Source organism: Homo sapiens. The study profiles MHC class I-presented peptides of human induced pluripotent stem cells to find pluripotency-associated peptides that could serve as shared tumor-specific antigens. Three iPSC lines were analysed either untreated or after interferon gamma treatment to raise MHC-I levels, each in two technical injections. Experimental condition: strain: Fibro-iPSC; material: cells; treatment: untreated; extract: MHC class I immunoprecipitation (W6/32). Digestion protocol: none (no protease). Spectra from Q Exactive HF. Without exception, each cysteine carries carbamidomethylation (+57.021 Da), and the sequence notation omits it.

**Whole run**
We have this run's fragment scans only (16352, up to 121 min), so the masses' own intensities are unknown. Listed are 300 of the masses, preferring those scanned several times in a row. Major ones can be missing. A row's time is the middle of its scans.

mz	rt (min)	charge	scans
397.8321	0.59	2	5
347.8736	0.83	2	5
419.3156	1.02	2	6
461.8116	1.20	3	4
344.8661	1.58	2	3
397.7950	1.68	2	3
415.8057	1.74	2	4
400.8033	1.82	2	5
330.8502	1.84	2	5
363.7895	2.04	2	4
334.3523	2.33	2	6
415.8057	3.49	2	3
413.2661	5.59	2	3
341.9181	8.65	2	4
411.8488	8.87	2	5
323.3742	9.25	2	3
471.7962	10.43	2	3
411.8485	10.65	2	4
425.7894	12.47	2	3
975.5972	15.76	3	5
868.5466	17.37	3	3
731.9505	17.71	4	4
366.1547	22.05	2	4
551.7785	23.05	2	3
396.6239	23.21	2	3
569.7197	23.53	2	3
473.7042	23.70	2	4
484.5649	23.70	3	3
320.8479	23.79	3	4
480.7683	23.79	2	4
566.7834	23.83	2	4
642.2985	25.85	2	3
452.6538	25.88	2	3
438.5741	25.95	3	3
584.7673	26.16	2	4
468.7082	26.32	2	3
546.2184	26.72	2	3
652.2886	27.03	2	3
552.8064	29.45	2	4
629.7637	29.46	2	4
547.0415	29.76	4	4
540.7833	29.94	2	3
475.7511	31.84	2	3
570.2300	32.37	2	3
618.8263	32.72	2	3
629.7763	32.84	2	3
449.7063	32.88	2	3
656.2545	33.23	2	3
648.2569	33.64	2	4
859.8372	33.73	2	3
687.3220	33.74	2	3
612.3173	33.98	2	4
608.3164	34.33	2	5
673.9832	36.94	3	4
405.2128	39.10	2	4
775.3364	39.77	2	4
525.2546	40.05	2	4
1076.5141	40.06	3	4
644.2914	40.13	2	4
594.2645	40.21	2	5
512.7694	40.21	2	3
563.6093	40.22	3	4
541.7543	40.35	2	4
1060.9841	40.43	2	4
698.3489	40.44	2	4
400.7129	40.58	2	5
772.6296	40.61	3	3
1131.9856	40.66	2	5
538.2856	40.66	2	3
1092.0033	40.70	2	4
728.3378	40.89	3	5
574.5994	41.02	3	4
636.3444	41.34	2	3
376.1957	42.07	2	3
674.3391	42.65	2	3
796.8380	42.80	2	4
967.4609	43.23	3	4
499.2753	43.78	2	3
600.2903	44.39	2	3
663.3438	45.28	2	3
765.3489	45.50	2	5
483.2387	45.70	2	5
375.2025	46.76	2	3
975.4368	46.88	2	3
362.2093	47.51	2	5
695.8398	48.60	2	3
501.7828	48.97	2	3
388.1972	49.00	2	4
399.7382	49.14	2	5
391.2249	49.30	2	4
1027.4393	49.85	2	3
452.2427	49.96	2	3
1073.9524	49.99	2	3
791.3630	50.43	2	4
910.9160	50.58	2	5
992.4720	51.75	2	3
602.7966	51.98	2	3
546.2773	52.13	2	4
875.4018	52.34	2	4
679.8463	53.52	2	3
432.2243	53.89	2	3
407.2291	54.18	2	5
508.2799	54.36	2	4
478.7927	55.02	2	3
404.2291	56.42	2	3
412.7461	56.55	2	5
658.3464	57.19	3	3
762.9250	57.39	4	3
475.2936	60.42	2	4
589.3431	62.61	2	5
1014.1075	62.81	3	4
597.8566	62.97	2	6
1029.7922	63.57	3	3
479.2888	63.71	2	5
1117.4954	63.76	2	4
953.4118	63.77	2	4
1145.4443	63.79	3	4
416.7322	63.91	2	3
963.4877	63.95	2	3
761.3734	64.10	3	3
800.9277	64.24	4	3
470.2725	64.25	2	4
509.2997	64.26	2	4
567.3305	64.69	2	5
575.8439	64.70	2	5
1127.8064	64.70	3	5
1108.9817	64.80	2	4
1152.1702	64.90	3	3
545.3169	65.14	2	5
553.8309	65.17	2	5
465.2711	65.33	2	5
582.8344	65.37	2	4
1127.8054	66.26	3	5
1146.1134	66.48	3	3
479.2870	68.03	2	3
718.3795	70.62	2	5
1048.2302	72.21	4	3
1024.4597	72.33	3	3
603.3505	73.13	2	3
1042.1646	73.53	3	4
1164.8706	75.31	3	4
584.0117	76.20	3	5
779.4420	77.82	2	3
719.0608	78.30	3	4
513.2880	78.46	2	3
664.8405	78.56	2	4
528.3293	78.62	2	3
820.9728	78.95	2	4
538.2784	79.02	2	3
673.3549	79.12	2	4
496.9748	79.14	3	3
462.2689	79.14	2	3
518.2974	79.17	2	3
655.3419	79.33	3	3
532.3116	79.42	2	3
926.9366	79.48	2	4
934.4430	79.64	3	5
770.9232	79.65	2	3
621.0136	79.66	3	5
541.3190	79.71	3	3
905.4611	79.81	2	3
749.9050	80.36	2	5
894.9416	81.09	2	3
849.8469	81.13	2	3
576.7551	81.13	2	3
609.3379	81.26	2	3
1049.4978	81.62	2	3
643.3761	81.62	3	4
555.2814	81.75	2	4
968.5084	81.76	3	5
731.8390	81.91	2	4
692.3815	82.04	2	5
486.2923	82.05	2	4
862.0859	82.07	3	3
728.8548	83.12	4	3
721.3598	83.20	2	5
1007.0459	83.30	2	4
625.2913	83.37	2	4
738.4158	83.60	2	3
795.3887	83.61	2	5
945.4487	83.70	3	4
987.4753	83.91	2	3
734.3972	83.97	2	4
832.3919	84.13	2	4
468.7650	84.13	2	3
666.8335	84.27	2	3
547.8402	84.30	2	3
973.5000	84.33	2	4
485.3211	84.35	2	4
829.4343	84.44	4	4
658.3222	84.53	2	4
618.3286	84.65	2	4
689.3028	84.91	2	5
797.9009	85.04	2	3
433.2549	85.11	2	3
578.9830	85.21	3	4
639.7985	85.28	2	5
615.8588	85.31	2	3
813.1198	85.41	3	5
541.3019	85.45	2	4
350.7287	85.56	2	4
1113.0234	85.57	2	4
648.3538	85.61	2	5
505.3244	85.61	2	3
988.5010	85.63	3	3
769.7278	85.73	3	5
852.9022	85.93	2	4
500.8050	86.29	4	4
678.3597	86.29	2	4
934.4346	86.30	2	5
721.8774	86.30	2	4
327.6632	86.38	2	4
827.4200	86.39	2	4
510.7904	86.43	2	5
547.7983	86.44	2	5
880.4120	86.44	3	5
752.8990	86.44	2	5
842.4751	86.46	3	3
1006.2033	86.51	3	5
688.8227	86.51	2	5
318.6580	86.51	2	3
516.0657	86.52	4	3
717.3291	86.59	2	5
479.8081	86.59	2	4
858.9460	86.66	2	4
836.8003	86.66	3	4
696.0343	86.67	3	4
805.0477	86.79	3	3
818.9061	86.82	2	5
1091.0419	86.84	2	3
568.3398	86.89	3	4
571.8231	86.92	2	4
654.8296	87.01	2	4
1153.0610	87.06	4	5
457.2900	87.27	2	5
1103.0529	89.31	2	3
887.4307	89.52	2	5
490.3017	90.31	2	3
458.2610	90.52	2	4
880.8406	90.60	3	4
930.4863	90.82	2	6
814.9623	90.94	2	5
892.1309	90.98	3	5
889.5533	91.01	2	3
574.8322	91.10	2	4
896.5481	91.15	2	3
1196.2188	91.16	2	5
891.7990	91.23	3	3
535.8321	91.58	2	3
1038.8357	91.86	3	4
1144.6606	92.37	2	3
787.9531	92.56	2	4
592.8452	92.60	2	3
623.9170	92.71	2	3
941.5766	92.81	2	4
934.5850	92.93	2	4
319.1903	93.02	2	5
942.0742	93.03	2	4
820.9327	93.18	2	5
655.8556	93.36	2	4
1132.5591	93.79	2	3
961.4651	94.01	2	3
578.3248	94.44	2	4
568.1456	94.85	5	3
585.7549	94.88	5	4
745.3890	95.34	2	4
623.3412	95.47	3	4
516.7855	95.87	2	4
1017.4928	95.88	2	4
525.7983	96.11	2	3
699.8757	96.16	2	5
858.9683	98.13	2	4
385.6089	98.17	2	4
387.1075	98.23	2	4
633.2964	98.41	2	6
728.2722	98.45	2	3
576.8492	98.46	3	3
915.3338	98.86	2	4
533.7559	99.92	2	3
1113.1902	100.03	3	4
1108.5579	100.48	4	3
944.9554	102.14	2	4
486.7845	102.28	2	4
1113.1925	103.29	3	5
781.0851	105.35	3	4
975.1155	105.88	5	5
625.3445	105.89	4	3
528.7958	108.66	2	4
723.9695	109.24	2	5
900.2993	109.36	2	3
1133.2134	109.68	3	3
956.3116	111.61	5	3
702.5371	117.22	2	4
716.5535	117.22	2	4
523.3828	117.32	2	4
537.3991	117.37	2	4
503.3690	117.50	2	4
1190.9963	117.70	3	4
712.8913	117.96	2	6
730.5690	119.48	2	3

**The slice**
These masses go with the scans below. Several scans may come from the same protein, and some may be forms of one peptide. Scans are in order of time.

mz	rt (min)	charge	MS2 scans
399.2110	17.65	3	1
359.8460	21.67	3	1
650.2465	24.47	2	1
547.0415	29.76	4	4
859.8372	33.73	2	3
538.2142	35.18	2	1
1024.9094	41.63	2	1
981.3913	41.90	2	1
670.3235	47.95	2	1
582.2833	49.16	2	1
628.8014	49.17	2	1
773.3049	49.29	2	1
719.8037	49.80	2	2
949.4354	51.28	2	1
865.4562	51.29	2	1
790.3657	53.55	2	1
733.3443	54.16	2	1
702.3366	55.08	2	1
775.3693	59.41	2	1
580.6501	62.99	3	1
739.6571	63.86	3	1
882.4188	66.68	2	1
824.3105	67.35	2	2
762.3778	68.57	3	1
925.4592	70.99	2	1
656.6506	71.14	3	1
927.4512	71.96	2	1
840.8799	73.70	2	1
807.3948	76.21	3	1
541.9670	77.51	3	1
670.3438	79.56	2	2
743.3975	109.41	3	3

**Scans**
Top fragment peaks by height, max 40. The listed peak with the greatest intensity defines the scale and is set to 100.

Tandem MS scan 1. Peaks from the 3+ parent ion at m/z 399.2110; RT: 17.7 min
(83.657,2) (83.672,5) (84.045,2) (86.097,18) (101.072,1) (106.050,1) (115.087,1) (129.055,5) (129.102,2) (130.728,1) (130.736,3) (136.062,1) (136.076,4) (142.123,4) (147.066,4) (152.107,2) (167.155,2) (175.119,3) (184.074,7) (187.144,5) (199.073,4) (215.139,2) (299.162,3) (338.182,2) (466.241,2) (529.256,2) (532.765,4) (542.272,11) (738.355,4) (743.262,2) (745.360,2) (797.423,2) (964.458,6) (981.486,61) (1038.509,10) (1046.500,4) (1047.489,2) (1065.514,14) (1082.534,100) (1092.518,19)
Putative peptide: LTSRGSQQYR (0.95)
From: Tubulin beta chain (TUBB, P07437) (or a close relative)
Marked peaks: {"y(1)": 175.119, "y(2)": 338.182, "y(3)": 466.241, "y(6)": 738.355, "y(8)": 981.486, "y(9)": 1082.534, "b(2)": 215.139, "y(8)-NH3": 964.458, "y(9)-NH3": 1065.514, "y(9)-H2O++": 532.765, "a(2)": 187.144, "Imm-Q-NH3": 84.045, "Imm-L/I": 86.097, "Imm-Q": 101.072, "Imm-Y": 136.076}

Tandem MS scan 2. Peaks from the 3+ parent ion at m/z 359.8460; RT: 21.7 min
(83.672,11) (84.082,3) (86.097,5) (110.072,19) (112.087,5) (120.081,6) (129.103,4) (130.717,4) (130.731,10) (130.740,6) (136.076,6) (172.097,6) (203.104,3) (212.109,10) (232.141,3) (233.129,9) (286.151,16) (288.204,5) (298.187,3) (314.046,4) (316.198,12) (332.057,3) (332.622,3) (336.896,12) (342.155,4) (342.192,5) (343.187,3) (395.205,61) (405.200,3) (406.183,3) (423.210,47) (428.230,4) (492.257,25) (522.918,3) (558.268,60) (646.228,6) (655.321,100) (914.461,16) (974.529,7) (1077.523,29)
Putative peptide: REHPYGRY (0.90)
From: KH domain-containing, RNA-binding, signal transduction-associated protein 1 (KHDRBS1, Q07666) (or a close relative)
Marked peaks: {"y(3)": 395.205, "y(4)": 558.268, "y(5)": 655.321, "b(2)": 286.151, "b(3)": 423.210, "b(3)++": 212.109, "b(3)-H2O": 405.200, "b(3)-NH3": 406.183, "b(3)-H2O++": 203.104, "precursor": 1077.523, "Imm-H": 110.072, "Imm-R-NH3": 112.087, "Imm-Y": 136.076}

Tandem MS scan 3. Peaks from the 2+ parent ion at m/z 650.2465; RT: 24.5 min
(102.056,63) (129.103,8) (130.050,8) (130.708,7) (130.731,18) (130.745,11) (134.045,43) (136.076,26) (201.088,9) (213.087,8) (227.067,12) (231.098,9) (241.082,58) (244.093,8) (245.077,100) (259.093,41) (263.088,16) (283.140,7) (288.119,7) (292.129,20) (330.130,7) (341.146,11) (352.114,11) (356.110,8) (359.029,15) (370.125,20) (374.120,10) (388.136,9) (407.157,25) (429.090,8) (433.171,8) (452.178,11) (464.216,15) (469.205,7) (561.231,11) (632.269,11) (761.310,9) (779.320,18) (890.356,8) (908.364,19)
Putative peptide: YQDATAEEEED (0.99)
From: Tubulin beta chain (TUBB, P07437) (or a close relative)
Marked peaks: {"y(1)": 134.045, "y(2)": 263.088, "b(2)": 292.129, "b(3)": 407.157, "b(7)": 779.320, "b(8)": 908.364, "y(2)-H2O": 245.077, "y(3)-H2O": 374.120, "b(5)-H2O": 561.231, "b(6)-H2O": 632.269, "b(7)-H2O": 761.310, "b(8)-H2O": 890.356, "internal AE": 201.088, "internal EE-CO": 231.098, "internal EE-H2O": 241.082, "internal QD": 244.093, "internal EE": 259.093, "internal DAT": 288.119, "internal AEE": 330.130, "internal EEE-H2O": 370.125, "internal EEE": 388.136, "Imm-E": 102.056, "Imm-Y": 136.076}

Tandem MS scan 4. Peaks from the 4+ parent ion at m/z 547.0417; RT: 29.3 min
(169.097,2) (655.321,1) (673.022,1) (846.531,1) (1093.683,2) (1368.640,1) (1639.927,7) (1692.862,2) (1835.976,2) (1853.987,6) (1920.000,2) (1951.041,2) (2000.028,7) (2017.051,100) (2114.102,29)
Putative peptide: APPARPVKGAYREHPYGRY (0.90)
From: KH domain-containing, RNA-binding, signal transduction-associated protein 1 (KHDRBS1, Q07666)
Marked peaks: {"y(5)": 655.321, "y(11)": 1368.640, "y(14)": 1692.862, "y(16)": 1920.000, "y(17)": 2017.051, "y(17)+++": 673.022, "y(18)": 2114.102, "b(2)": 169.097, "y(17)-NH3": 2000.028}

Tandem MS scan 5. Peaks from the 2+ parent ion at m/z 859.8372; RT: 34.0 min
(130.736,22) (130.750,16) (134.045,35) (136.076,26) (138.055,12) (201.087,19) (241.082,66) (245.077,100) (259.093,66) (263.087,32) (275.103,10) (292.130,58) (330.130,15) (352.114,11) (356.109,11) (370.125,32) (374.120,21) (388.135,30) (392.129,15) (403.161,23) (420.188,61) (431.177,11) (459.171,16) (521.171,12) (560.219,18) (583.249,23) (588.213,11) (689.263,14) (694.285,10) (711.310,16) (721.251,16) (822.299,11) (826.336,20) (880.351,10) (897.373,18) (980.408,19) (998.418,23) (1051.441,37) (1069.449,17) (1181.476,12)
Against scan 3, the neutral mass is about 419.18 Da heavier. Recurring here: scan 3's b(2), y(1) and y(2). Shifted by that mass: scan 3's b(3) to 826.336 (b(6) here).
Putative peptide: YQQYQDATAEEEED (0.99)
From: Tubulin beta chain (TUBB, P07437) (or a close relative)
Marked peaks: {"y(1)": 134.045, "y(2)": 263.087, "y(3)": 392.129, "y(4)": 521.171, "y(6)": 721.251, "y(7)": 822.299, "b(2)": 292.130, "b(3)": 420.188, "b(4)": 583.249, "b(5)": 711.310, "b(6)": 826.336, "b(7)": 897.373, "b(8)": 998.418, "b(9)": 1069.449, "y(2)-H2O": 245.077, "y(3)-H2O": 374.120, "b(2)-NH3": 275.103, "b(3)-NH3": 403.161, "b(5)-NH3": 694.285, "b(7)-NH3": 880.351, "b(8)-H2O": 980.408, "b(9)-H2O": 1051.441, "b(10)-NH3": 1181.476, "internal AE": 201.087, "internal EE-H2O": 241.082, "internal EE": 259.093, "internal AEE": 330.130, "internal EEE-H2O": 370.125, "internal EEE": 388.135, "internal TAEE": 431.177, "internal AEEE": 459.171, "Imm-Y": 136.076}

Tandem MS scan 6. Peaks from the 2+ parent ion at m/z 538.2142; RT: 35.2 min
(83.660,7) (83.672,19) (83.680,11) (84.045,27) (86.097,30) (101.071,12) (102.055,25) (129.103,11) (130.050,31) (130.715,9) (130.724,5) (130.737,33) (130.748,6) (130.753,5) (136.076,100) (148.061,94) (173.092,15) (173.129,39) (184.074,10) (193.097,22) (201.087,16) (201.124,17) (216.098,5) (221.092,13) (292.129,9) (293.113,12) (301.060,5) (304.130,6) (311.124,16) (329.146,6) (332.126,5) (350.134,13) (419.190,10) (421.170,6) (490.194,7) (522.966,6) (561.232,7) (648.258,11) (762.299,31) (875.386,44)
Putative peptide: AEQSYEGYE (0.99)
From: KH domain-containing, RNA-binding, signal transduction-associated protein 1 (KHDRBS1, Q07666)
Marked peaks: {"y(1)": 148.061, "y(2)": 311.124, "b(2)": 201.087, "b(3)": 329.146, "y(1)-H2O": 130.050, "y(2)-H2O": 293.113, "y(3)-H2O": 350.134, "b(5)-H2O": 561.232, "a(2)": 173.092, "internal GY-CO": 193.097, "internal QS": 216.098, "internal GY": 221.092, "Imm-E-H2O": 84.045, "Imm-Q": 101.071, "Imm-E": 102.055, "Imm-Y": 136.076}

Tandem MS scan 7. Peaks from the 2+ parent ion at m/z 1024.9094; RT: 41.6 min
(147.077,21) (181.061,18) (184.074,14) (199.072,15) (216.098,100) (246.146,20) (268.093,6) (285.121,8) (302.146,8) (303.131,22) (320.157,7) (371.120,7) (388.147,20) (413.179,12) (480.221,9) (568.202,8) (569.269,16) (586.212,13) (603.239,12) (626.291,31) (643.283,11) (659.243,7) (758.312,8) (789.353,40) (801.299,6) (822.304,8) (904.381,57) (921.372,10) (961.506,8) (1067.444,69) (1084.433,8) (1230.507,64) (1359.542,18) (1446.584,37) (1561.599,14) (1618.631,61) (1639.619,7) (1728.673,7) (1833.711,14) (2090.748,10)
Putative peptide: SQSQGDSEYYDYGHGEVQ (0.99)
From: KH domain-containing, RNA-binding, signal transduction-associated protein 1 (KHDRBS1, Q07666)
Marked peaks: {"y(1)": 147.077, "y(2)": 246.146, "y(5)": 569.269, "y(6)": 626.291, "y(7)": 789.353, "y(8)": 904.381, "y(9)": 1067.444, "y(10)": 1230.507, "y(11)": 1359.542, "y(12)": 1446.584, "y(13)": 1561.599, "y(14)": 1618.631, "y(16)": 1833.711, "b(2)": 216.098, "b(3)": 303.131, "b(6)": 603.239, "y(15)-H2O": 1728.673, "b(2)-NH3": 199.072, "b(3)-H2O": 285.121, "b(4)-H2O": 413.179, "b(6)-NH3": 586.212, "b(8)-H2O": 801.299, "internal SQGD": 388.147}

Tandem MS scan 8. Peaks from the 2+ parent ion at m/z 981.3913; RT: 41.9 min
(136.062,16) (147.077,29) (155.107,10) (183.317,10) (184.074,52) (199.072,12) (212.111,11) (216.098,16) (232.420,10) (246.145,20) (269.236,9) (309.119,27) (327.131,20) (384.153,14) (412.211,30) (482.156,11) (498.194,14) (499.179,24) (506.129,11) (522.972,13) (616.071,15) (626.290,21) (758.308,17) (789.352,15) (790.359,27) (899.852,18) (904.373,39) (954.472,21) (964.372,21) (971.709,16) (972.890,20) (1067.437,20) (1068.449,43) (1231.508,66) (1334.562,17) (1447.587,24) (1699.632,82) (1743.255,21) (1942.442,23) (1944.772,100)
Relative to scan 7, the neutral mass is about 87.04 Da lighter. The peaks in common include scan 7's y(1), y(2), y(6), y(7), y(8) and y(9). Moved by the same mass: scan 7's b(3) to 216.098 (b(2) here).
Putative peptide: QSQGDSEYYDYGHGEVQ (0.90)
From: KH domain-containing, RNA-binding, signal transduction-associated protein 1 (KHDRBS1, Q07666)
Marked peaks: {"y(1)": 147.077, "y(2)": 246.145, "y(6)": 626.290, "y(7)": 789.352, "y(8)": 904.373, "y(9)": 1067.437, "b(2)": 216.098, "b(2)-NH3": 199.072, "b(3)-NH3": 327.131, "b(4)-NH3": 384.153, "b(5)-H2O": 498.194, "b(5)-NH3": 499.179, "b(15)-NH3": 1699.632, "b(16)-NH3++": 899.852, "precursor-NH3++": 972.890}

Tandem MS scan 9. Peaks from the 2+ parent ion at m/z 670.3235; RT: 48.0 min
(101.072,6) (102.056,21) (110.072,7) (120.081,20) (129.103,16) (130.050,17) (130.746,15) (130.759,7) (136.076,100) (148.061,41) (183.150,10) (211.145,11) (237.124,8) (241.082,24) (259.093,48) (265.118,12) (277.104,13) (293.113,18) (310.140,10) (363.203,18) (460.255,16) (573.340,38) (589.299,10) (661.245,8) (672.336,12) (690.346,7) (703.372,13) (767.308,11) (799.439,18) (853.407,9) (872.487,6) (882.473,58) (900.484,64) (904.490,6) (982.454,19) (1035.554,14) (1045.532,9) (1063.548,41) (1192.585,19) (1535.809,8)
Putative peptide: LPPPPAPETYEE (0.95)
From: KH domain-containing, RNA-binding, signal transduction-associated protein 1 (KHDRBS1, Q07666)
Marked peaks: {"y(1)": 148.061, "y(2)": 277.104, "y(6)": 767.308, "b(2)": 211.145, "b(6)": 573.340, "b(8)": 799.439, "b(9)": 900.484, "b(10)": 1063.548, "b(11)": 1192.585, "y(1)-H2O": 130.050, "y(2)-H2O": 259.093, "b(9)-H2O": 882.473, "b(10)-H2O": 1045.532, "a(2)": 183.150, "a(9)": 872.487, "a(10)": 1035.554, "internal TY-CO": 237.124, "internal TY": 265.118, "internal YE": 293.113, "internal PPPA": 363.203, "internal PPPPA": 460.255, "internal PPPAPE": 589.299, "Imm-E": 102.056, "Imm-Y": 136.076}

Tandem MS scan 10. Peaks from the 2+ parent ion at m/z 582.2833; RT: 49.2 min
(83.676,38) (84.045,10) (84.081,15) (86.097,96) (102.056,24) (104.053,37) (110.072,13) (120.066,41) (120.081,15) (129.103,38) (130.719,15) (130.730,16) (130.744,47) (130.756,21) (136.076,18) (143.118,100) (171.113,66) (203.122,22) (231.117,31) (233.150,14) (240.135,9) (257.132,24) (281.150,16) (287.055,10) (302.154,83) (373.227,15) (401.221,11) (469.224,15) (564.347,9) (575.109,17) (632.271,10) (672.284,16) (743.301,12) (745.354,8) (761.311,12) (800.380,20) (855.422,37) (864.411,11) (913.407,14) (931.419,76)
Putative peptide: GLEDEQKMLT (0.99)
From: Cytochrome b-c1 complex subunit 6-like, mitochondrial (UQCRHL, A0A096LP55) (or a close relative)
Marked peaks: {"y(1)": 120.066, "y(2)": 233.150, "y(7)": 864.411, "b(2)": 171.113, "b(6)": 672.284, "b(7)": 800.380, "b(8)": 931.419, "y(1)-H2O": 102.056, "b(8)-H2O": 913.407, "a(2)": 143.118, "internal KML": 373.227, "Imm-E-H2O": 84.045, "Imm-K-NH3": 84.081, "Imm-L/I": 86.097, "Imm-M": 104.053}

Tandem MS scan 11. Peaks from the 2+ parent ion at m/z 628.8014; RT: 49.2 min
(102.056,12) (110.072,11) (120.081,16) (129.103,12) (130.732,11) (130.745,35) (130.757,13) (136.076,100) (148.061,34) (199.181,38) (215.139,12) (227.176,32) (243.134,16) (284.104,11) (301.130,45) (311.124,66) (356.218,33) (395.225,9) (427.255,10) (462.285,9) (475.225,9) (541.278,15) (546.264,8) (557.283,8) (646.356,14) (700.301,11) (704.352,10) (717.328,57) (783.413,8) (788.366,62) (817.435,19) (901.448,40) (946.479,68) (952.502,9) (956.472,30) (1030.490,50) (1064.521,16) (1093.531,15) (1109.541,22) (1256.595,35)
Putative peptide: YHKQFLEYE (0.99)
From: Ubiquitin carboxyl-terminal hydrolase 22 (USP22, Q9UPT9)
Marked peaks: {"y(1)": 148.061, "y(2)": 311.124, "y(7)": 956.472, "y(8)": 1093.531, "b(2)": 301.130, "b(4)": 557.283, "b(5)": 704.352, "b(6)": 817.435, "b(7)": 946.479, "b(8)": 1109.541, "b(8)-H2O++": 546.264, "precursor": 1256.595, "internal LE-CO": 215.139, "internal LE": 243.134, "Imm-E": 102.056, "Imm-H": 110.072, "Imm-F": 120.081, "Imm-Y": 136.076}

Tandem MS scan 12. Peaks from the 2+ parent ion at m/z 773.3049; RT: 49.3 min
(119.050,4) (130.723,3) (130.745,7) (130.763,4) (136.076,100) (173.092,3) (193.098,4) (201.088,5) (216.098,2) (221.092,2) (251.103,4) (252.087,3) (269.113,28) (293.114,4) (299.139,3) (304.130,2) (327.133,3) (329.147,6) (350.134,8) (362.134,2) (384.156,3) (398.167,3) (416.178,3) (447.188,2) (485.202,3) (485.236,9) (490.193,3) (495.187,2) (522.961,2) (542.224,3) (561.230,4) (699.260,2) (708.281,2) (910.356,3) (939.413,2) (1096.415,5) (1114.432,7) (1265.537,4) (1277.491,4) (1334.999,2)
Putative peptide: AEQSYEGYEGYYS (0.99)
From: KH domain-containing, RNA-binding, signal transduction-associated protein 1 (KHDRBS1, Q07666)
Marked peaks: {"y(2)": 269.113, "b(2)": 201.088, "b(3)": 329.147, "b(4)": 416.178, "b(6)": 708.281, "b(10)": 1114.432, "b(11)": 1277.491, "y(2)-H2O": 251.103, "b(4)-H2O": 398.167, "b(5)-H2O": 561.230, "b(8)-H2O": 910.356, "b(10)-H2O": 1096.415, "a(2)": 173.092, "internal GY-CO": 193.098, "internal QS": 216.098, "internal GY": 221.092, "internal YE": 293.114, "internal YY-CO": 299.139, "internal YY": 327.133, "internal YEG": 350.134, "internal GYY": 384.156, "Imm-Y": 136.076}

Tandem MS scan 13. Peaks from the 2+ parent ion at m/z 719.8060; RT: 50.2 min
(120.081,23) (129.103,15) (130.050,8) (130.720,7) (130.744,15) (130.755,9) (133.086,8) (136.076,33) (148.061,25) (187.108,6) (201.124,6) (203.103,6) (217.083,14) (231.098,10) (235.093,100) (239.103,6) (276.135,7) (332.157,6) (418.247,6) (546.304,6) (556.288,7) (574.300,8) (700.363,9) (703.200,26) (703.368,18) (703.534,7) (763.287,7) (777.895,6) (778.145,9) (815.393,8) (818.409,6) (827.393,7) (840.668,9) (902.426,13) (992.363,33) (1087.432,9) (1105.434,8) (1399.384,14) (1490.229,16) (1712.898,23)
Putative peptide: TEAESNMNDLVSE (0.99)
From: Tubulin beta chain (TUBB, P07437) (or a close relative)
Marked peaks: {"y(1)": 148.061, "y(2)": 235.093, "b(2)": 231.098, "b(7)": 763.287, "b(9)": 992.363, "y(1)-H2O": 130.050, "y(2)-H2O": 217.083, "b(10)-H2O": 1087.432, "a(2)": 203.103}

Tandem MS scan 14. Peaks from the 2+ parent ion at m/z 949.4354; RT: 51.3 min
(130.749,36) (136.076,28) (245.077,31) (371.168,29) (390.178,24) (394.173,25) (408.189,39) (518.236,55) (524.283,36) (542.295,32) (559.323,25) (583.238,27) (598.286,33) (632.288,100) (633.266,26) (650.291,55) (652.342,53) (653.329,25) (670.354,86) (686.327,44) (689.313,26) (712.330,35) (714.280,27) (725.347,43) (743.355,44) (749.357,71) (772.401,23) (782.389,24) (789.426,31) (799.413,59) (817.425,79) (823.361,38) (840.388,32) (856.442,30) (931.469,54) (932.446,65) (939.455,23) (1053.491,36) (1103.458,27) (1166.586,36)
Putative peptide: EVDEQMLNVQNKNSSY (0.90)
From: Tubulin beta chain (TUBB, P07437) (or a close relative)
Marked peaks: {"y(5)": 598.286, "y(6)": 712.330, "y(7)": 840.388, "y(8)": 939.455, "y(9)": 1053.491, "y(10)": 1166.586, "y(7)-NH3": 823.361, "b(5)-H2O": 583.238, "b(6)-H2O": 714.280, "Imm-Y": 136.076}

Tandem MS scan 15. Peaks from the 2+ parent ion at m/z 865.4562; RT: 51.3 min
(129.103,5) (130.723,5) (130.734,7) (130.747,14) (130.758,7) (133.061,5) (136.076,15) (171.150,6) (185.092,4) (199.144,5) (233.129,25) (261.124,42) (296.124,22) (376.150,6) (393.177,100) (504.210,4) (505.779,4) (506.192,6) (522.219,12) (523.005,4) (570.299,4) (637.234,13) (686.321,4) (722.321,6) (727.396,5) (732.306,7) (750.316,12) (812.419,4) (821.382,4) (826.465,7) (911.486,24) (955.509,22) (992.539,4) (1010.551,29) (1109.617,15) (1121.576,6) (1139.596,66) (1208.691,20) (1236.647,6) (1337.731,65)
Putative peptide: VVPSPKVSDTVVEPYN (0.90)
From: Tubulin beta chain (TUBB, P07437) (or a close relative)
Marked peaks: {"y(1)": 133.061, "y(2)": 296.124, "y(3)": 393.177, "y(4)": 522.219, "b(2)": 199.144, "b(10)": 1010.551, "b(10)++": 505.779, "b(11)": 1109.617, "b(12)": 1208.691, "b(13)": 1337.731, "y(3)-NH3": 376.150, "y(4)-H2O": 504.210, "b(10)-H2O": 992.539, "a(2)": 171.150, "internal PS": 185.092, "internal PY-CO": 233.129, "internal PY": 261.124, "Imm-Y": 136.076}

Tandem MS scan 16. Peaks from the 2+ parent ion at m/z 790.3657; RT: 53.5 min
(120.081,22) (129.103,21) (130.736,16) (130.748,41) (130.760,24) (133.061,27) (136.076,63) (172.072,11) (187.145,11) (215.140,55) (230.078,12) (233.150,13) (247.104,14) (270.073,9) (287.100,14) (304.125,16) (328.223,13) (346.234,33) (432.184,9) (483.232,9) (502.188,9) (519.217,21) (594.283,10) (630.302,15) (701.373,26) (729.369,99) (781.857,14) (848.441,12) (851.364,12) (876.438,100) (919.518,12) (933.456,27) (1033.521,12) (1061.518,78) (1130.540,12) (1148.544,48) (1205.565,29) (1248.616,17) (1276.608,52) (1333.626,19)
Putative peptide: RPDNFVFGQSGAGNN (0.99)
From: Tubulin beta chain (TUBB, P07437) (or a close relative)
Marked peaks: {"y(1)": 133.061, "y(2)": 247.104, "y(3)": 304.125, "y(5)": 432.184, "y(6)": 519.217, "y(9)": 851.364, "b(4)": 483.232, "b(5)": 630.302, "b(6)": 729.369, "b(7)": 876.438, "b(8)": 933.456, "b(9)": 1061.518, "b(10)": 1148.544, "b(11)": 1205.565, "b(12)": 1276.608, "b(13)": 1333.626, "y(2)-NH3": 230.078, "y(3)-NH3": 287.100, "y(6)-NH3": 502.188, "b(10)-H2O": 1130.540, "b(11)-H2O++": 594.283, "a(6)": 701.373, "a(7)": 848.441, "a(9)": 1033.521, "a(12)": 1248.616, "precursor-NH3++": 781.857, "internal GN": 172.072, "Imm-F": 120.081}

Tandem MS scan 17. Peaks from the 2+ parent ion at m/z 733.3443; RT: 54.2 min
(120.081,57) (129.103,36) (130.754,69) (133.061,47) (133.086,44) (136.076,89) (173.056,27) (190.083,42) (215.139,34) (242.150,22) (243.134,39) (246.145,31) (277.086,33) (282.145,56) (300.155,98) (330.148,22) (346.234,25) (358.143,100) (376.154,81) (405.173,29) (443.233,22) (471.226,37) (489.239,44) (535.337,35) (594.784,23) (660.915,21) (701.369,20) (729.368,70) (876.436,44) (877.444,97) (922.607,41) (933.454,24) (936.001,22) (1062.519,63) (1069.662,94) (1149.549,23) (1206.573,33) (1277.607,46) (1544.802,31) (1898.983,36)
Against scan 16, the neutral mass is about 114.04 Da lighter. Recurring here: that scan's b(6), b(7), b(8) and y(1). Moved by the same mass: scan 16's y(3) to 190.083 (y(2) here), y(6) to 405.173 (y(5) here).
Putative peptide: RPDNFVFGQSGAGN (0.90)
From: Tubulin beta chain (TUBB, P07437) (or a close relative)
Marked peaks: {"y(1)": 133.061, "y(2)": 190.083, "y(5)": 405.173, "b(6)": 729.368, "b(7)": 876.436, "b(8)": 933.454, "y(2)-NH3": 173.056, "a(6)": 701.369, "Imm-F": 120.081}

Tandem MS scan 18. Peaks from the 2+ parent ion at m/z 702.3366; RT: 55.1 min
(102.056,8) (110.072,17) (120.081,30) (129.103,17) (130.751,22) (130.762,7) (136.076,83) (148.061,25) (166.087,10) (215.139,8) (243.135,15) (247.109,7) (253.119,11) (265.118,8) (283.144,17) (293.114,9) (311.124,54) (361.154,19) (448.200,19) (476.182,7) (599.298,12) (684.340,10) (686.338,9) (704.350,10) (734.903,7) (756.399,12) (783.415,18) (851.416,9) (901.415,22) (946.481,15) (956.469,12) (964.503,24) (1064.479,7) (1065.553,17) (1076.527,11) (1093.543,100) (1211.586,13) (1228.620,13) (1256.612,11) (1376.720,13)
Compared with scan 11, the neutral mass is about 147.07 Da heavier. Recurring here: that scan's y(1), y(2) and y(7). Shifted by that mass: scan 11's b(2) to 448.200 (b(3) here), b(4) to 704.350 (b(5) here), b(5) to 851.416 (b(6) here), b(6) to 964.503 (b(7) here), b(7) to 1093.543 (b(8) here).
Putative peptide: FYHKQFLEYE (0.99)
From: Ubiquitin carboxyl-terminal hydrolase 22 (USP22, Q9UPT9)
Marked peaks: {"y(1)": 148.061, "y(2)": 311.124, "y(7)": 956.469, "b(3)": 448.200, "b(5)": 704.350, "b(6)": 851.416, "b(7)": 964.503, "b(8)": 1093.543, "b(9)": 1256.612, "y(2)-H2O": 293.114, "b(5)-H2O": 686.338, "b(7)-H2O": 946.481, "b(8)-NH3": 1076.527, "a(2)": 283.144, "a(8)": 1065.553, "a(9)": 1228.620, "internal LE-CO": 215.139, "internal LE": 243.135, "Imm-E": 102.056, "Imm-H": 110.072, "Imm-F": 120.081, "Imm-Y": 136.076}

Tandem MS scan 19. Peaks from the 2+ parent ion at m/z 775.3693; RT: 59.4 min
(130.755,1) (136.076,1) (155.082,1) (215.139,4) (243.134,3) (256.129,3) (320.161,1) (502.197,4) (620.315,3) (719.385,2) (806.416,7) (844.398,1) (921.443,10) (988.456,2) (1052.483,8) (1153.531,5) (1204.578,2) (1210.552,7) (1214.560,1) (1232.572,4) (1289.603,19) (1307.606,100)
Putative peptide: LEPGTMDSVRSGPFG (0.99)
From: Tubulin beta chain (TUBB, P07437) (or a close relative)
Marked peaks: {"y(3)": 320.161, "y(6)": 620.315, "y(7)": 719.385, "y(8)": 806.416, "y(9)": 921.443, "y(10)": 1052.483, "y(11)": 1153.531, "y(12)": 1210.552, "y(13)": 1307.606, "b(2)": 243.134, "y(13)-H2O": 1289.603, "a(2)": 215.139, "internal PG": 155.082, "internal PGT": 256.129, "internal PGTMD": 502.197}

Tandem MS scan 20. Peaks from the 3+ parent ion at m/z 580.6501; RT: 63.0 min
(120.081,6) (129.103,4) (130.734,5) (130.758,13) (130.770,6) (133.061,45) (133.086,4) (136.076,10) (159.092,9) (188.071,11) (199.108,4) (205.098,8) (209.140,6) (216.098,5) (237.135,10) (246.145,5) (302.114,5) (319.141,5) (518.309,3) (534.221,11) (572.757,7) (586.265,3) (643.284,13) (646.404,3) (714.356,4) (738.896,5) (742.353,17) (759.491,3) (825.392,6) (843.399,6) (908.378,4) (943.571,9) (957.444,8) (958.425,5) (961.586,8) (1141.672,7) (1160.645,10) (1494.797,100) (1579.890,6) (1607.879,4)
Putative peptide: FRTLKLTTPTYGDLN (0.90)
From: Tubulin beta chain (TUBB, P07437) (or a close relative)
Marked peaks: {"y(1)": 133.061, "y(2)": 246.145, "b(4)": 518.309, "b(5)": 646.404, "b(6)": 759.491, "b(8)": 961.586, "b(13)": 1494.797, "b(14)": 1607.879, "b(8)-H2O": 943.571, "b(10)-H2O": 1141.672, "b(13)-H2O++": 738.896, "a(14)": 1579.890, "internal TP": 199.108, "internal PTYGD": 534.221, "Imm-F": 120.081, "Imm-Y": 136.076}

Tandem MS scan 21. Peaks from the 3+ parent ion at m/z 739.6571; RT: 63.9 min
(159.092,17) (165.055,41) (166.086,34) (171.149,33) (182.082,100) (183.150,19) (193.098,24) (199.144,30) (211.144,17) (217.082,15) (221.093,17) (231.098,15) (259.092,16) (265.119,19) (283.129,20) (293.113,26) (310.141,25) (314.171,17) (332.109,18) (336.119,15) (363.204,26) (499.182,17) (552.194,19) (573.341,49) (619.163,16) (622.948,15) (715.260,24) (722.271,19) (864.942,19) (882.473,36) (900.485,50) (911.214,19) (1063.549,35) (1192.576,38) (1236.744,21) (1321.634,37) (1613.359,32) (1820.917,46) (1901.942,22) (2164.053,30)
Relative to scan 9, this peptide measures about 877.32 Da heavier. Shared peaks include that scan's b(2), b(6), b(9) and b(10).
Putative peptide: LPPPPAPETYEEYGYDDTY (0.90)
From: KH domain-containing, RNA-binding, signal transduction-associated protein 1 (KHDRBS1, Q07666)
Marked peaks: {"y(1)": 182.082, "y(2)": 283.129, "b(2)": 211.144, "b(6)": 573.341, "b(9)": 900.485, "b(10)": 1063.549, "b(12)": 1321.634, "y(2)-H2O": 265.119, "y(6)-H2O": 715.260, "b(9)-H2O": 882.473, "a(2)": 183.150, "internal YG-CO": 193.098, "internal DT": 217.082, "internal YG": 221.093, "internal ET": 231.098, "internal EE": 259.092, "internal YE": 293.113, "internal DDT": 332.109, "internal GYD": 336.119, "internal PPPA": 363.204, "internal YGYD": 499.182}

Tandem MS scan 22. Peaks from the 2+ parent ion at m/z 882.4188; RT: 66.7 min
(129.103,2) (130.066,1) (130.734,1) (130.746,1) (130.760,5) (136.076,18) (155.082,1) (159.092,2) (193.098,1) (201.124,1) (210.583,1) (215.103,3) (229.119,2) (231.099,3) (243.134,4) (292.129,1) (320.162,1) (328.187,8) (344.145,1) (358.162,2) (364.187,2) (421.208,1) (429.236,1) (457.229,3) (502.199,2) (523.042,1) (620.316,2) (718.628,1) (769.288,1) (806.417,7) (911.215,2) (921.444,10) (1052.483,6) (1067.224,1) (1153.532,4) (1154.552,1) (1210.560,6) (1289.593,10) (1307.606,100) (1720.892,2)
Relative to scan 19, the neutral mass is about 214.10 Da heavier. Recurring here: scan 19's y(3), y(6), y(8), y(9), y(10), y(11), y(12) and y(13). Shifted by that mass: scan 19's b(2) to 457.229 (b(4) here).
Putative peptide: VDLEPGTMDSVRSGPFG (0.99)
From: Tubulin beta chain (TUBB, P07437) (or a close relative)
Marked peaks: {"y(3)": 320.162, "y(6)": 620.316, "y(8)": 806.417, "y(9)": 921.444, "y(10)": 1052.483, "y(11)": 1153.532, "y(12)": 1210.560, "y(13)": 1307.606, "b(2)": 215.103, "b(3)": 328.187, "b(4)": 457.229, "y(13)-H2O": 1289.593, "a(4)": 429.236, "internal PG": 155.082, "internal DL-CO": 201.124, "internal DL": 229.119, "internal LE": 243.134, "internal DLE": 358.162, "internal PGTMD": 502.199}

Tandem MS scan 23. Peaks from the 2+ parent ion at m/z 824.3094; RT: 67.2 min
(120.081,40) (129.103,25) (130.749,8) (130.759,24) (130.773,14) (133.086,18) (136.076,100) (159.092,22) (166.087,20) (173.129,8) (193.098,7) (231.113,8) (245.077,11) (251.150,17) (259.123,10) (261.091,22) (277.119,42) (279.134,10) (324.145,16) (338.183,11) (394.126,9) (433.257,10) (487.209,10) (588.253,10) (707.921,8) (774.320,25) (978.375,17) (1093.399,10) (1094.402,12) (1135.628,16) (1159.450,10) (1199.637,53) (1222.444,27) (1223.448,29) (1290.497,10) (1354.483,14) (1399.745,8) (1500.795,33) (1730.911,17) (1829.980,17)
Putative peptide: HWYTGEGM[Oxidation]DEMEF (0.99)
From: Tubulin beta chain (TUBB, P07437) (or a close relative)
Marked peaks: {"y(1)": 166.087, "b(2)": 324.145, "b(3)": 487.209, "b(4)": 588.253, "b(6)": 774.320, "b(8)": 978.375, "b(9)": 1093.399, "b(10)": 1222.444, "y(2)-H2O": 277.119, "internal DE": 245.077, "internal EM": 261.091, "Imm-F": 120.081, "Imm-Y": 136.076, "Imm-W": 159.092, "b(9) isotope": 1094.402, "b(10) isotope": 1223.448}

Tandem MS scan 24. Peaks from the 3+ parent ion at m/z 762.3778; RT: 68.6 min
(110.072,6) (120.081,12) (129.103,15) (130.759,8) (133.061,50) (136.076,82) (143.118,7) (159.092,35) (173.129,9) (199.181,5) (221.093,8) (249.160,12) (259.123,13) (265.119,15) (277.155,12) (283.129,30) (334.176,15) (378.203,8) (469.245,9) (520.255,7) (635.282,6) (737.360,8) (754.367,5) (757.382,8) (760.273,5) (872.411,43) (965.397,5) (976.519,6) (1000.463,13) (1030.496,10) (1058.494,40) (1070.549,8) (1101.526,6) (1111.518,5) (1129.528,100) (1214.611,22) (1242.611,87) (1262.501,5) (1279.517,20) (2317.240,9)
Putative peptide: EIVHIQAGQCGNQIGAKFWE (0.30) or EIVHLQAGQCGNQIGAKFWE (0.30)
Leucine and isoleucine cannot be told apart here.
From: Tubulin beta chain (TUBB, P07437) (or a close relative), if the peptide is right
Marked peaks (first sequence): {"y(6)": 737.360, "b(9)": 976.519, "Imm-H": 110.072, "Imm-F": 120.081, "Imm-W": 159.092}
Likely also present: YGLWDTNDEQGLN, 2+, precursor 762.83. Ions: y(1) 133.061, b(2) 221.093, b(3) 334.176, b(4) 520.255, b(5) 635.282, b(8) 965.397, b(11) 1279.517

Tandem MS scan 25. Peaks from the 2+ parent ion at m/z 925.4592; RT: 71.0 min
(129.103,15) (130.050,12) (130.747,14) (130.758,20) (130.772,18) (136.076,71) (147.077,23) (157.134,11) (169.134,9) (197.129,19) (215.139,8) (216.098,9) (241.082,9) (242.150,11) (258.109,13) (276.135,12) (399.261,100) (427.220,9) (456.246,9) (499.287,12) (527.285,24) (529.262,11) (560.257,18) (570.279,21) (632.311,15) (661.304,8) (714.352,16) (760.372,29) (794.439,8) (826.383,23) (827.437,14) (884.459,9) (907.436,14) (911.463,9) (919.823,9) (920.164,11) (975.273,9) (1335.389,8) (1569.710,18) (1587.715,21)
Putative peptide: FQLTHSLGGGTGSGM[Oxidation]GTLL (0.60)
From: Tubulin beta chain (TUBB, P07437) (or a close relative), if the peptide is right
Marked peaks: {"b(2)": 276.135, "b(6)": 714.352, "b(7)": 827.437, "b(8)": 884.459, "b(12)-NH3++": 570.279, "b(17)-H2O": 1587.715}

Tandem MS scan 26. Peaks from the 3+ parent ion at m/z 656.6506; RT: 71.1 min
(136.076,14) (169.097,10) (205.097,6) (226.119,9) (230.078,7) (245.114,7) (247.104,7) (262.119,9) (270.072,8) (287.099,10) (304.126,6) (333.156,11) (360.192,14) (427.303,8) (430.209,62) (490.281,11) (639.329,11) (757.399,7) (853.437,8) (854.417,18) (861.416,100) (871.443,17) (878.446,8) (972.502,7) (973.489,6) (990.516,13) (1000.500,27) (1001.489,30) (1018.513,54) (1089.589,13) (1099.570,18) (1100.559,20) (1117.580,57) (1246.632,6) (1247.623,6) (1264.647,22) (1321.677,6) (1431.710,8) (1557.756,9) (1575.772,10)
Relative to scan 16, the neutral mass is about 388.21 Da heavier. Shared peaks include scan 16's y(2) and y(3). Shifted by that mass: that scan's b(4) to 871.443 (b(7) here), b(5) to 1018.513 (b(8) here), b(6) to 1117.580 (b(9) here), b(7) to 1264.647 (b(10) here), b(8) to 1321.677 (b(11) here).
Putative peptide: QIFRPDNFVFGQSGAGNN (0.90)
From: Tubulin beta chain (TUBB, P07437) (or a close relative)
Marked peaks: {"y(2)": 247.104, "y(3)": 304.126, "b(6)": 757.399, "b(7)": 871.443, "b(8)": 1018.513, "b(9)": 1117.580, "b(10)": 1264.647, "b(11)": 1321.677, "b(16)++": 861.416, "y(2)-NH3": 230.078, "y(3)-NH3": 287.099, "b(7)-H2O": 853.437, "b(7)-NH3": 854.417, "b(8)-H2O": 1000.500, "b(8)-NH3": 1001.489, "b(9)-H2O": 1099.570, "b(9)-NH3": 1100.559, "b(10)-H2O": 1246.632, "b(10)-NH3": 1247.623, "b(12)-H2O": 1431.710, "b(14)-H2O": 1575.772, "a(8)": 990.516, "a(9)": 1089.589, "internal FG": 205.097, "internal NF": 262.119, "internal FGQ": 333.156}

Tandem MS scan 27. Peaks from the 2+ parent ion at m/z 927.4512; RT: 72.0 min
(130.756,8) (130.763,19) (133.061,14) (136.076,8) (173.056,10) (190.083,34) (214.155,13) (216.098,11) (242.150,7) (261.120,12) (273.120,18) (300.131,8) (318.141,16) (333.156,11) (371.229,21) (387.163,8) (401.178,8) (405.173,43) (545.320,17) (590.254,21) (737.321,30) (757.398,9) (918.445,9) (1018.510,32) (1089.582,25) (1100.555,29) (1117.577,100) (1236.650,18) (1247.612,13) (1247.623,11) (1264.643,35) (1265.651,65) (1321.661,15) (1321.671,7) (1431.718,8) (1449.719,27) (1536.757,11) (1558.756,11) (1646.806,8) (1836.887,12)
Against scan 26, this peptide measures about 114.04 Da lighter. The peaks in common include scan 26's b(6), b(8), b(9), b(10) and b(11). Shifted by that mass: that scan's y(2) to 133.061 (y(1) here), y(3) to 190.083 (y(2) here).
Putative peptide: QIFRPDNFVFGQSGAGN (0.99)
From: Tubulin beta chain (TUBB, P07437) (or a close relative)
Marked peaks: {"y(1)": 133.061, "y(2)": 190.083, "y(3)": 261.120, "y(4)": 318.141, "y(5)": 405.173, "y(7)": 590.254, "y(8)": 737.321, "b(2)": 242.150, "b(4)": 545.320, "b(6)": 757.398, "b(8)": 1018.510, "b(9)": 1117.577, "b(10)": 1264.643, "b(11)": 1321.671, "b(12)": 1449.719, "b(13)": 1536.757, "y(2)-NH3": 173.056, "y(4)-H2O": 300.131, "y(5)-H2O": 387.163, "b(9)-NH3": 1100.555, "b(10)-NH3": 1247.623, "b(12)-H2O": 1431.718, "b(15)-H2O": 1646.806, "a(2)": 214.155, "a(9)": 1089.582, "a(10)": 1236.650, "precursor-H2O++": 918.445, "internal QS": 216.098, "internal GQS": 273.120, "internal FGQ": 333.156}

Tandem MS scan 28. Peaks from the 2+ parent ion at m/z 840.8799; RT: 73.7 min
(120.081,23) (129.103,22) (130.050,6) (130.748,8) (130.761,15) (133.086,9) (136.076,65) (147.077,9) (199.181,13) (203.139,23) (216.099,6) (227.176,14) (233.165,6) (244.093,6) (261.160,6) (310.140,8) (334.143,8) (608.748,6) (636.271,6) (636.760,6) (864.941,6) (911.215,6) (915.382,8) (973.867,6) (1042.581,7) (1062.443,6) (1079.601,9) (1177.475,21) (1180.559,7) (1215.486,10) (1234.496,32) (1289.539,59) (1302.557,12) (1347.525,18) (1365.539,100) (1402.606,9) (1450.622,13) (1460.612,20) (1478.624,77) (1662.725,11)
Putative peptide: GGEQEEERFDGMLLA (0.99)
From: Nuclear migration protein nudC (NUDC, Q9Y266)
Marked peaks: {"y(2)": 203.139, "y(10)": 1180.559, "b(3)": 244.093, "b(8)": 915.382, "b(9)": 1062.443, "b(10)": 1177.475, "b(11)": 1234.496, "b(12)": 1365.539, "b(13)": 1478.624, "b(11)-H2O++": 608.748, "b(12)-H2O": 1347.525, "b(13)-H2O": 1460.612, "a(3)": 216.099, "a(13)": 1450.622, "internal LL-CO": 199.181, "internal LL": 227.176, "Imm-F": 120.081}

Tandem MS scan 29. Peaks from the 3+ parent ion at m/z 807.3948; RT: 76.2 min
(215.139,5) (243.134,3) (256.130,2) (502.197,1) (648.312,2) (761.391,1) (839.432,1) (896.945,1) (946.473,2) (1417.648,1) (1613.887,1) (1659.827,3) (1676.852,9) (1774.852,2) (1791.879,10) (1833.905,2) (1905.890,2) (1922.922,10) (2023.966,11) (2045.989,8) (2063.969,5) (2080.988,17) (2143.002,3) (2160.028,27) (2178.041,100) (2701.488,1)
Putative peptide: LEPGTMDSVRSGPFGQIFRPDN (0.45) or LEPGTMDSVRSGPFGQLFRPDN (0.45)
Leucine and isoleucine cannot be told apart here.
From: Tubulin beta chain (TUBB, P07437) (or a close relative)
Marked peaks (first sequence): {"y(5)": 648.312, "y(6)": 761.391, "y(8)": 946.473, "y(15)": 1676.852, "y(16)": 1791.879, "y(17)": 1922.922, "y(18)": 2023.966, "y(19)": 2080.988, "y(20)": 2178.041, "b(2)": 243.134, "y(15)-NH3": 1659.827, "y(16)-NH3": 1774.852, "y(17)-NH3": 1905.890, "y(19)-NH3": 2063.969, "y(20)-H2O": 2160.028, "a(2)": 215.139, "internal PGT": 256.130, "internal PGTMD": 502.197}

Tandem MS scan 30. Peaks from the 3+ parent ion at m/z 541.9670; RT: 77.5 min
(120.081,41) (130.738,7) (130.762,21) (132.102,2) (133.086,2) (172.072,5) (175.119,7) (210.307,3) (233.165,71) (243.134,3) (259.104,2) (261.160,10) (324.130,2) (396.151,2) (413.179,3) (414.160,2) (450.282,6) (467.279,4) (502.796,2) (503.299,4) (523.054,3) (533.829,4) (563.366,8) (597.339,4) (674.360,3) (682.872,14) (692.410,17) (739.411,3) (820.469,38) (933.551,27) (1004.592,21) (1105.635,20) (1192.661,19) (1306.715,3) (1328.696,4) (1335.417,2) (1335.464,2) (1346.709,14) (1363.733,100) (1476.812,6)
Putative peptide: FIGNSTAIQELFKR (0.99)
From: Tubulin beta chain (TUBB, P07437) (or a close relative)
Marked peaks: {"y(1)": 175.119, "y(3)": 450.282, "y(4)": 563.366, "y(5)": 692.410, "y(6)": 820.469, "y(7)": 933.551, "y(7)++": 467.279, "y(8)": 1004.592, "y(8)++": 502.796, "y(9)": 1105.635, "y(10)": 1192.661, "y(11)": 1306.715, "y(12)": 1363.733, "y(13)": 1476.812, "b(2)": 261.160, "y(12)-NH3": 1346.709, "a(2)": 233.165, "internal GN": 172.072, "internal EL": 243.134, "internal GNS": 259.104, "Imm-F": 120.081}

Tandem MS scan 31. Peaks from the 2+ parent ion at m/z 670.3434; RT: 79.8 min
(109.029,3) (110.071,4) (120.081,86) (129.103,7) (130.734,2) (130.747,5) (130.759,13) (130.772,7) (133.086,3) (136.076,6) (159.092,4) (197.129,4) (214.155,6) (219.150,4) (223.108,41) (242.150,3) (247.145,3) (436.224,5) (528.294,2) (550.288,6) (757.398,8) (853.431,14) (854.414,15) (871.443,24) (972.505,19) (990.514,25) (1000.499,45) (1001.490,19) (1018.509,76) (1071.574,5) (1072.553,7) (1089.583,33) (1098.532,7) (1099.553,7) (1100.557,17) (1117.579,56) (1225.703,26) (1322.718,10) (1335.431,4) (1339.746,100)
Compared with scan 27, the neutral mass is about 514.22 Da lighter. The peaks in common include scan 27's b(2), b(6), b(8) and b(9). Moved by the same mass: that scan's y(8) to 223.108 (y(2) here).
Putative peptide: QIFRPDNFVFG (0.99)
From: Tubulin beta chain (TUBB, P07437) (or a close relative)
Marked peaks: {"y(2)": 223.108, "y(9)": 1098.532, "b(2)": 242.150, "b(6)": 757.398, "b(7)": 871.443, "b(7)++": 436.224, "b(8)": 1018.509, "b(9)": 1117.579, "b(4)-NH3": 528.294, "b(7)-H2O": 853.431, "b(7)-NH3": 854.414, "b(8)-H2O": 1000.499, "b(8)-NH3": 1001.490, "b(9)-NH3": 1100.557, "b(9)-H2O++": 550.288, "a(2)": 214.155, "a(8)": 990.514, "a(9)": 1089.583, "internal FV-CO": 219.150, "internal FV": 247.145, "Imm-F": 120.081}

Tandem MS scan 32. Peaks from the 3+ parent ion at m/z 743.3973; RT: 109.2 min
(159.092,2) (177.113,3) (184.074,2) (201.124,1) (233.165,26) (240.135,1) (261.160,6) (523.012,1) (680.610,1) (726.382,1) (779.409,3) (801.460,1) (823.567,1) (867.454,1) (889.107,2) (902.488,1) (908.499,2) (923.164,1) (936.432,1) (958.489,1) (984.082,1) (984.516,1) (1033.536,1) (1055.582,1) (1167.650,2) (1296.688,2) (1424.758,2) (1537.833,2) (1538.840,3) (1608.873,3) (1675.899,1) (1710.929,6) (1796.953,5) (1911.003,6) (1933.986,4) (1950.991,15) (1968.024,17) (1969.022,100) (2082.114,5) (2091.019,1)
Relative to scan 30, the neutral mass is about 604.29 Da heavier. The peaks in common include that scan's b(2). Shifted by that mass: that scan's y(1) to 779.409 (y(6) here), y(4) to 1167.650 (y(9) here), y(5) to 1296.688 (y(10) here), y(6) to 1424.758 (y(11) here), y(7) to 1537.833 (y(12) here).
Putative peptide: FIGNSTAIQELFKRISEQF (0.99)
From: Tubulin beta chain (TUBB, P07437) (or a close relative)
Marked peaks: {"y(6)": 779.409, "y(9)": 1167.650, "y(10)": 1296.688, "y(11)": 1424.758, "y(12)": 1537.833, "y(13)": 1608.873, "y(15)": 1796.953, "y(16)": 1911.003, "y(17)": 1968.024, "y(17)++": 984.516, "b(2)": 261.160, "y(17)-NH3": 1950.991, "a(2)": 233.165, "y(12) isotope": 1538.840}

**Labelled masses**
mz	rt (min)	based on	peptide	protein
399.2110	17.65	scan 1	LTSRGSQQYR	TUBB (or a close relative)
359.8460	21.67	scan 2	REHPYGRY	KHDRBS1 (or a close relative)
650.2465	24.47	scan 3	YQDATAEEEED	TUBB (or a close relative)
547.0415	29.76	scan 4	APPARPVKGAYREHPYGRY	KHDRBS1
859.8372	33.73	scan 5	YQQYQDATAEEEED	TUBB (or a close relative)
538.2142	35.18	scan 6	AEQSYEGYE	KHDRBS1
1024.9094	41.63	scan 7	SQSQGDSEYYDYGHGEVQ	KHDRBS1
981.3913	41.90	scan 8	QSQGDSEYYDYGHGEVQ	KHDRBS1
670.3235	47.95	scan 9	LPPPPAPETYEE	KHDRBS1
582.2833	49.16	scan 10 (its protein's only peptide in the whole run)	GLEDEQKMLT	UQCRHL (or a close relative) (rests on one peptide)
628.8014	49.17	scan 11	YHKQFLEYE	USP22
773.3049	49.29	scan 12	AEQSYEGYEGYYS	KHDRBS1
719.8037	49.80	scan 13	TEAESNMNDLVSE	TUBB (or a close relative)
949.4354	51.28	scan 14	EVDEQMLNVQNKNSSY	TUBB (or a close relative)
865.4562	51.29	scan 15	VVPSPKVSDTVVEPYN	TUBB (or a close relative)
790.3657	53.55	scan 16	RPDNFVFGQSGAGNN	TUBB (or a close relative)
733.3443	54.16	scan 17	RPDNFVFGQSGAGN	TUBB (or a close relative)
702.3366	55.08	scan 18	FYHKQFLEYE	USP22
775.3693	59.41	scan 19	LEPGTMDSVRSGPFG	TUBB (or a close relative)
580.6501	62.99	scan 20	FRTLKLTTPTYGDLN	TUBB (or a close relative)
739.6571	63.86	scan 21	LPPPPAPETYEEYGYDDTY	KHDRBS1
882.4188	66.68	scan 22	VDLEPGTMDSVRSGPFG	TUBB (or a close relative)
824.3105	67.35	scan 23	HWYTGEGM[Oxidation]DEMEF	TUBB (or a close relative)
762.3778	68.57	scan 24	EIVHIQAGQCGNQIGAKFWE (only a guess)	TUBB (or a close relative), if the peptide is right
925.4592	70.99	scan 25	FQLTHSLGGGTGSGM[Oxidation]GTLL (uncertain)	TUBB (or a close relative), if the peptide is right
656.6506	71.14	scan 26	QIFRPDNFVFGQSGAGNN	TUBB (or a close relative)
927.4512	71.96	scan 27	QIFRPDNFVFGQSGAGN	TUBB (or a close relative)
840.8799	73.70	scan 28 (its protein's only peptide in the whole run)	GGEQEEERFDGMLLA	NUDC (rests on one peptide)
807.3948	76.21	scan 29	LEPGTMDSVRSGPFGQIFRPDN (I or L uncertain)	TUBB (or a close relative)
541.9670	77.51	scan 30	FIGNSTAIQELFKR	TUBB (or a close relative)
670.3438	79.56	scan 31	QIFRPDNFVFG	TUBB (or a close relative)
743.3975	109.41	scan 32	FIGNSTAIQELFKRISEQF	TUBB (or a close relative)

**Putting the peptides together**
- Scans 1, 3, 5, 13, 14, 15, 16, 17, 19, 20, 22, 23, 26, 27, 29, 30, 31 and 32: 18 peptides of Tubulin beta chain (TUBB, P07437). These scans cover residues 66-100, 169-184, 212-226, 273-282, 325-340, 367-385 and 396-435 of its 444 residues. Each could also come from a close relative. Scans 24 and 25 may belong here too.
- Scans 2, 4, 6, 7, 8, 9, 12 and 21: 8 peptides of KH domain-containing, RNA-binding, signal transduction-associated protein 1 (KHDRBS1, Q07666). These scans cover residues 357-405 and 425-443 of its 443 residues. 1 of the peptides could also come from a close relative.
- Scans 11 and 18: 2 peptides of Ubiquitin carboxyl-terminal hydrolase 22 (USP22, Q9UPT9). These scans cover residues 516-525 of its 525 residues.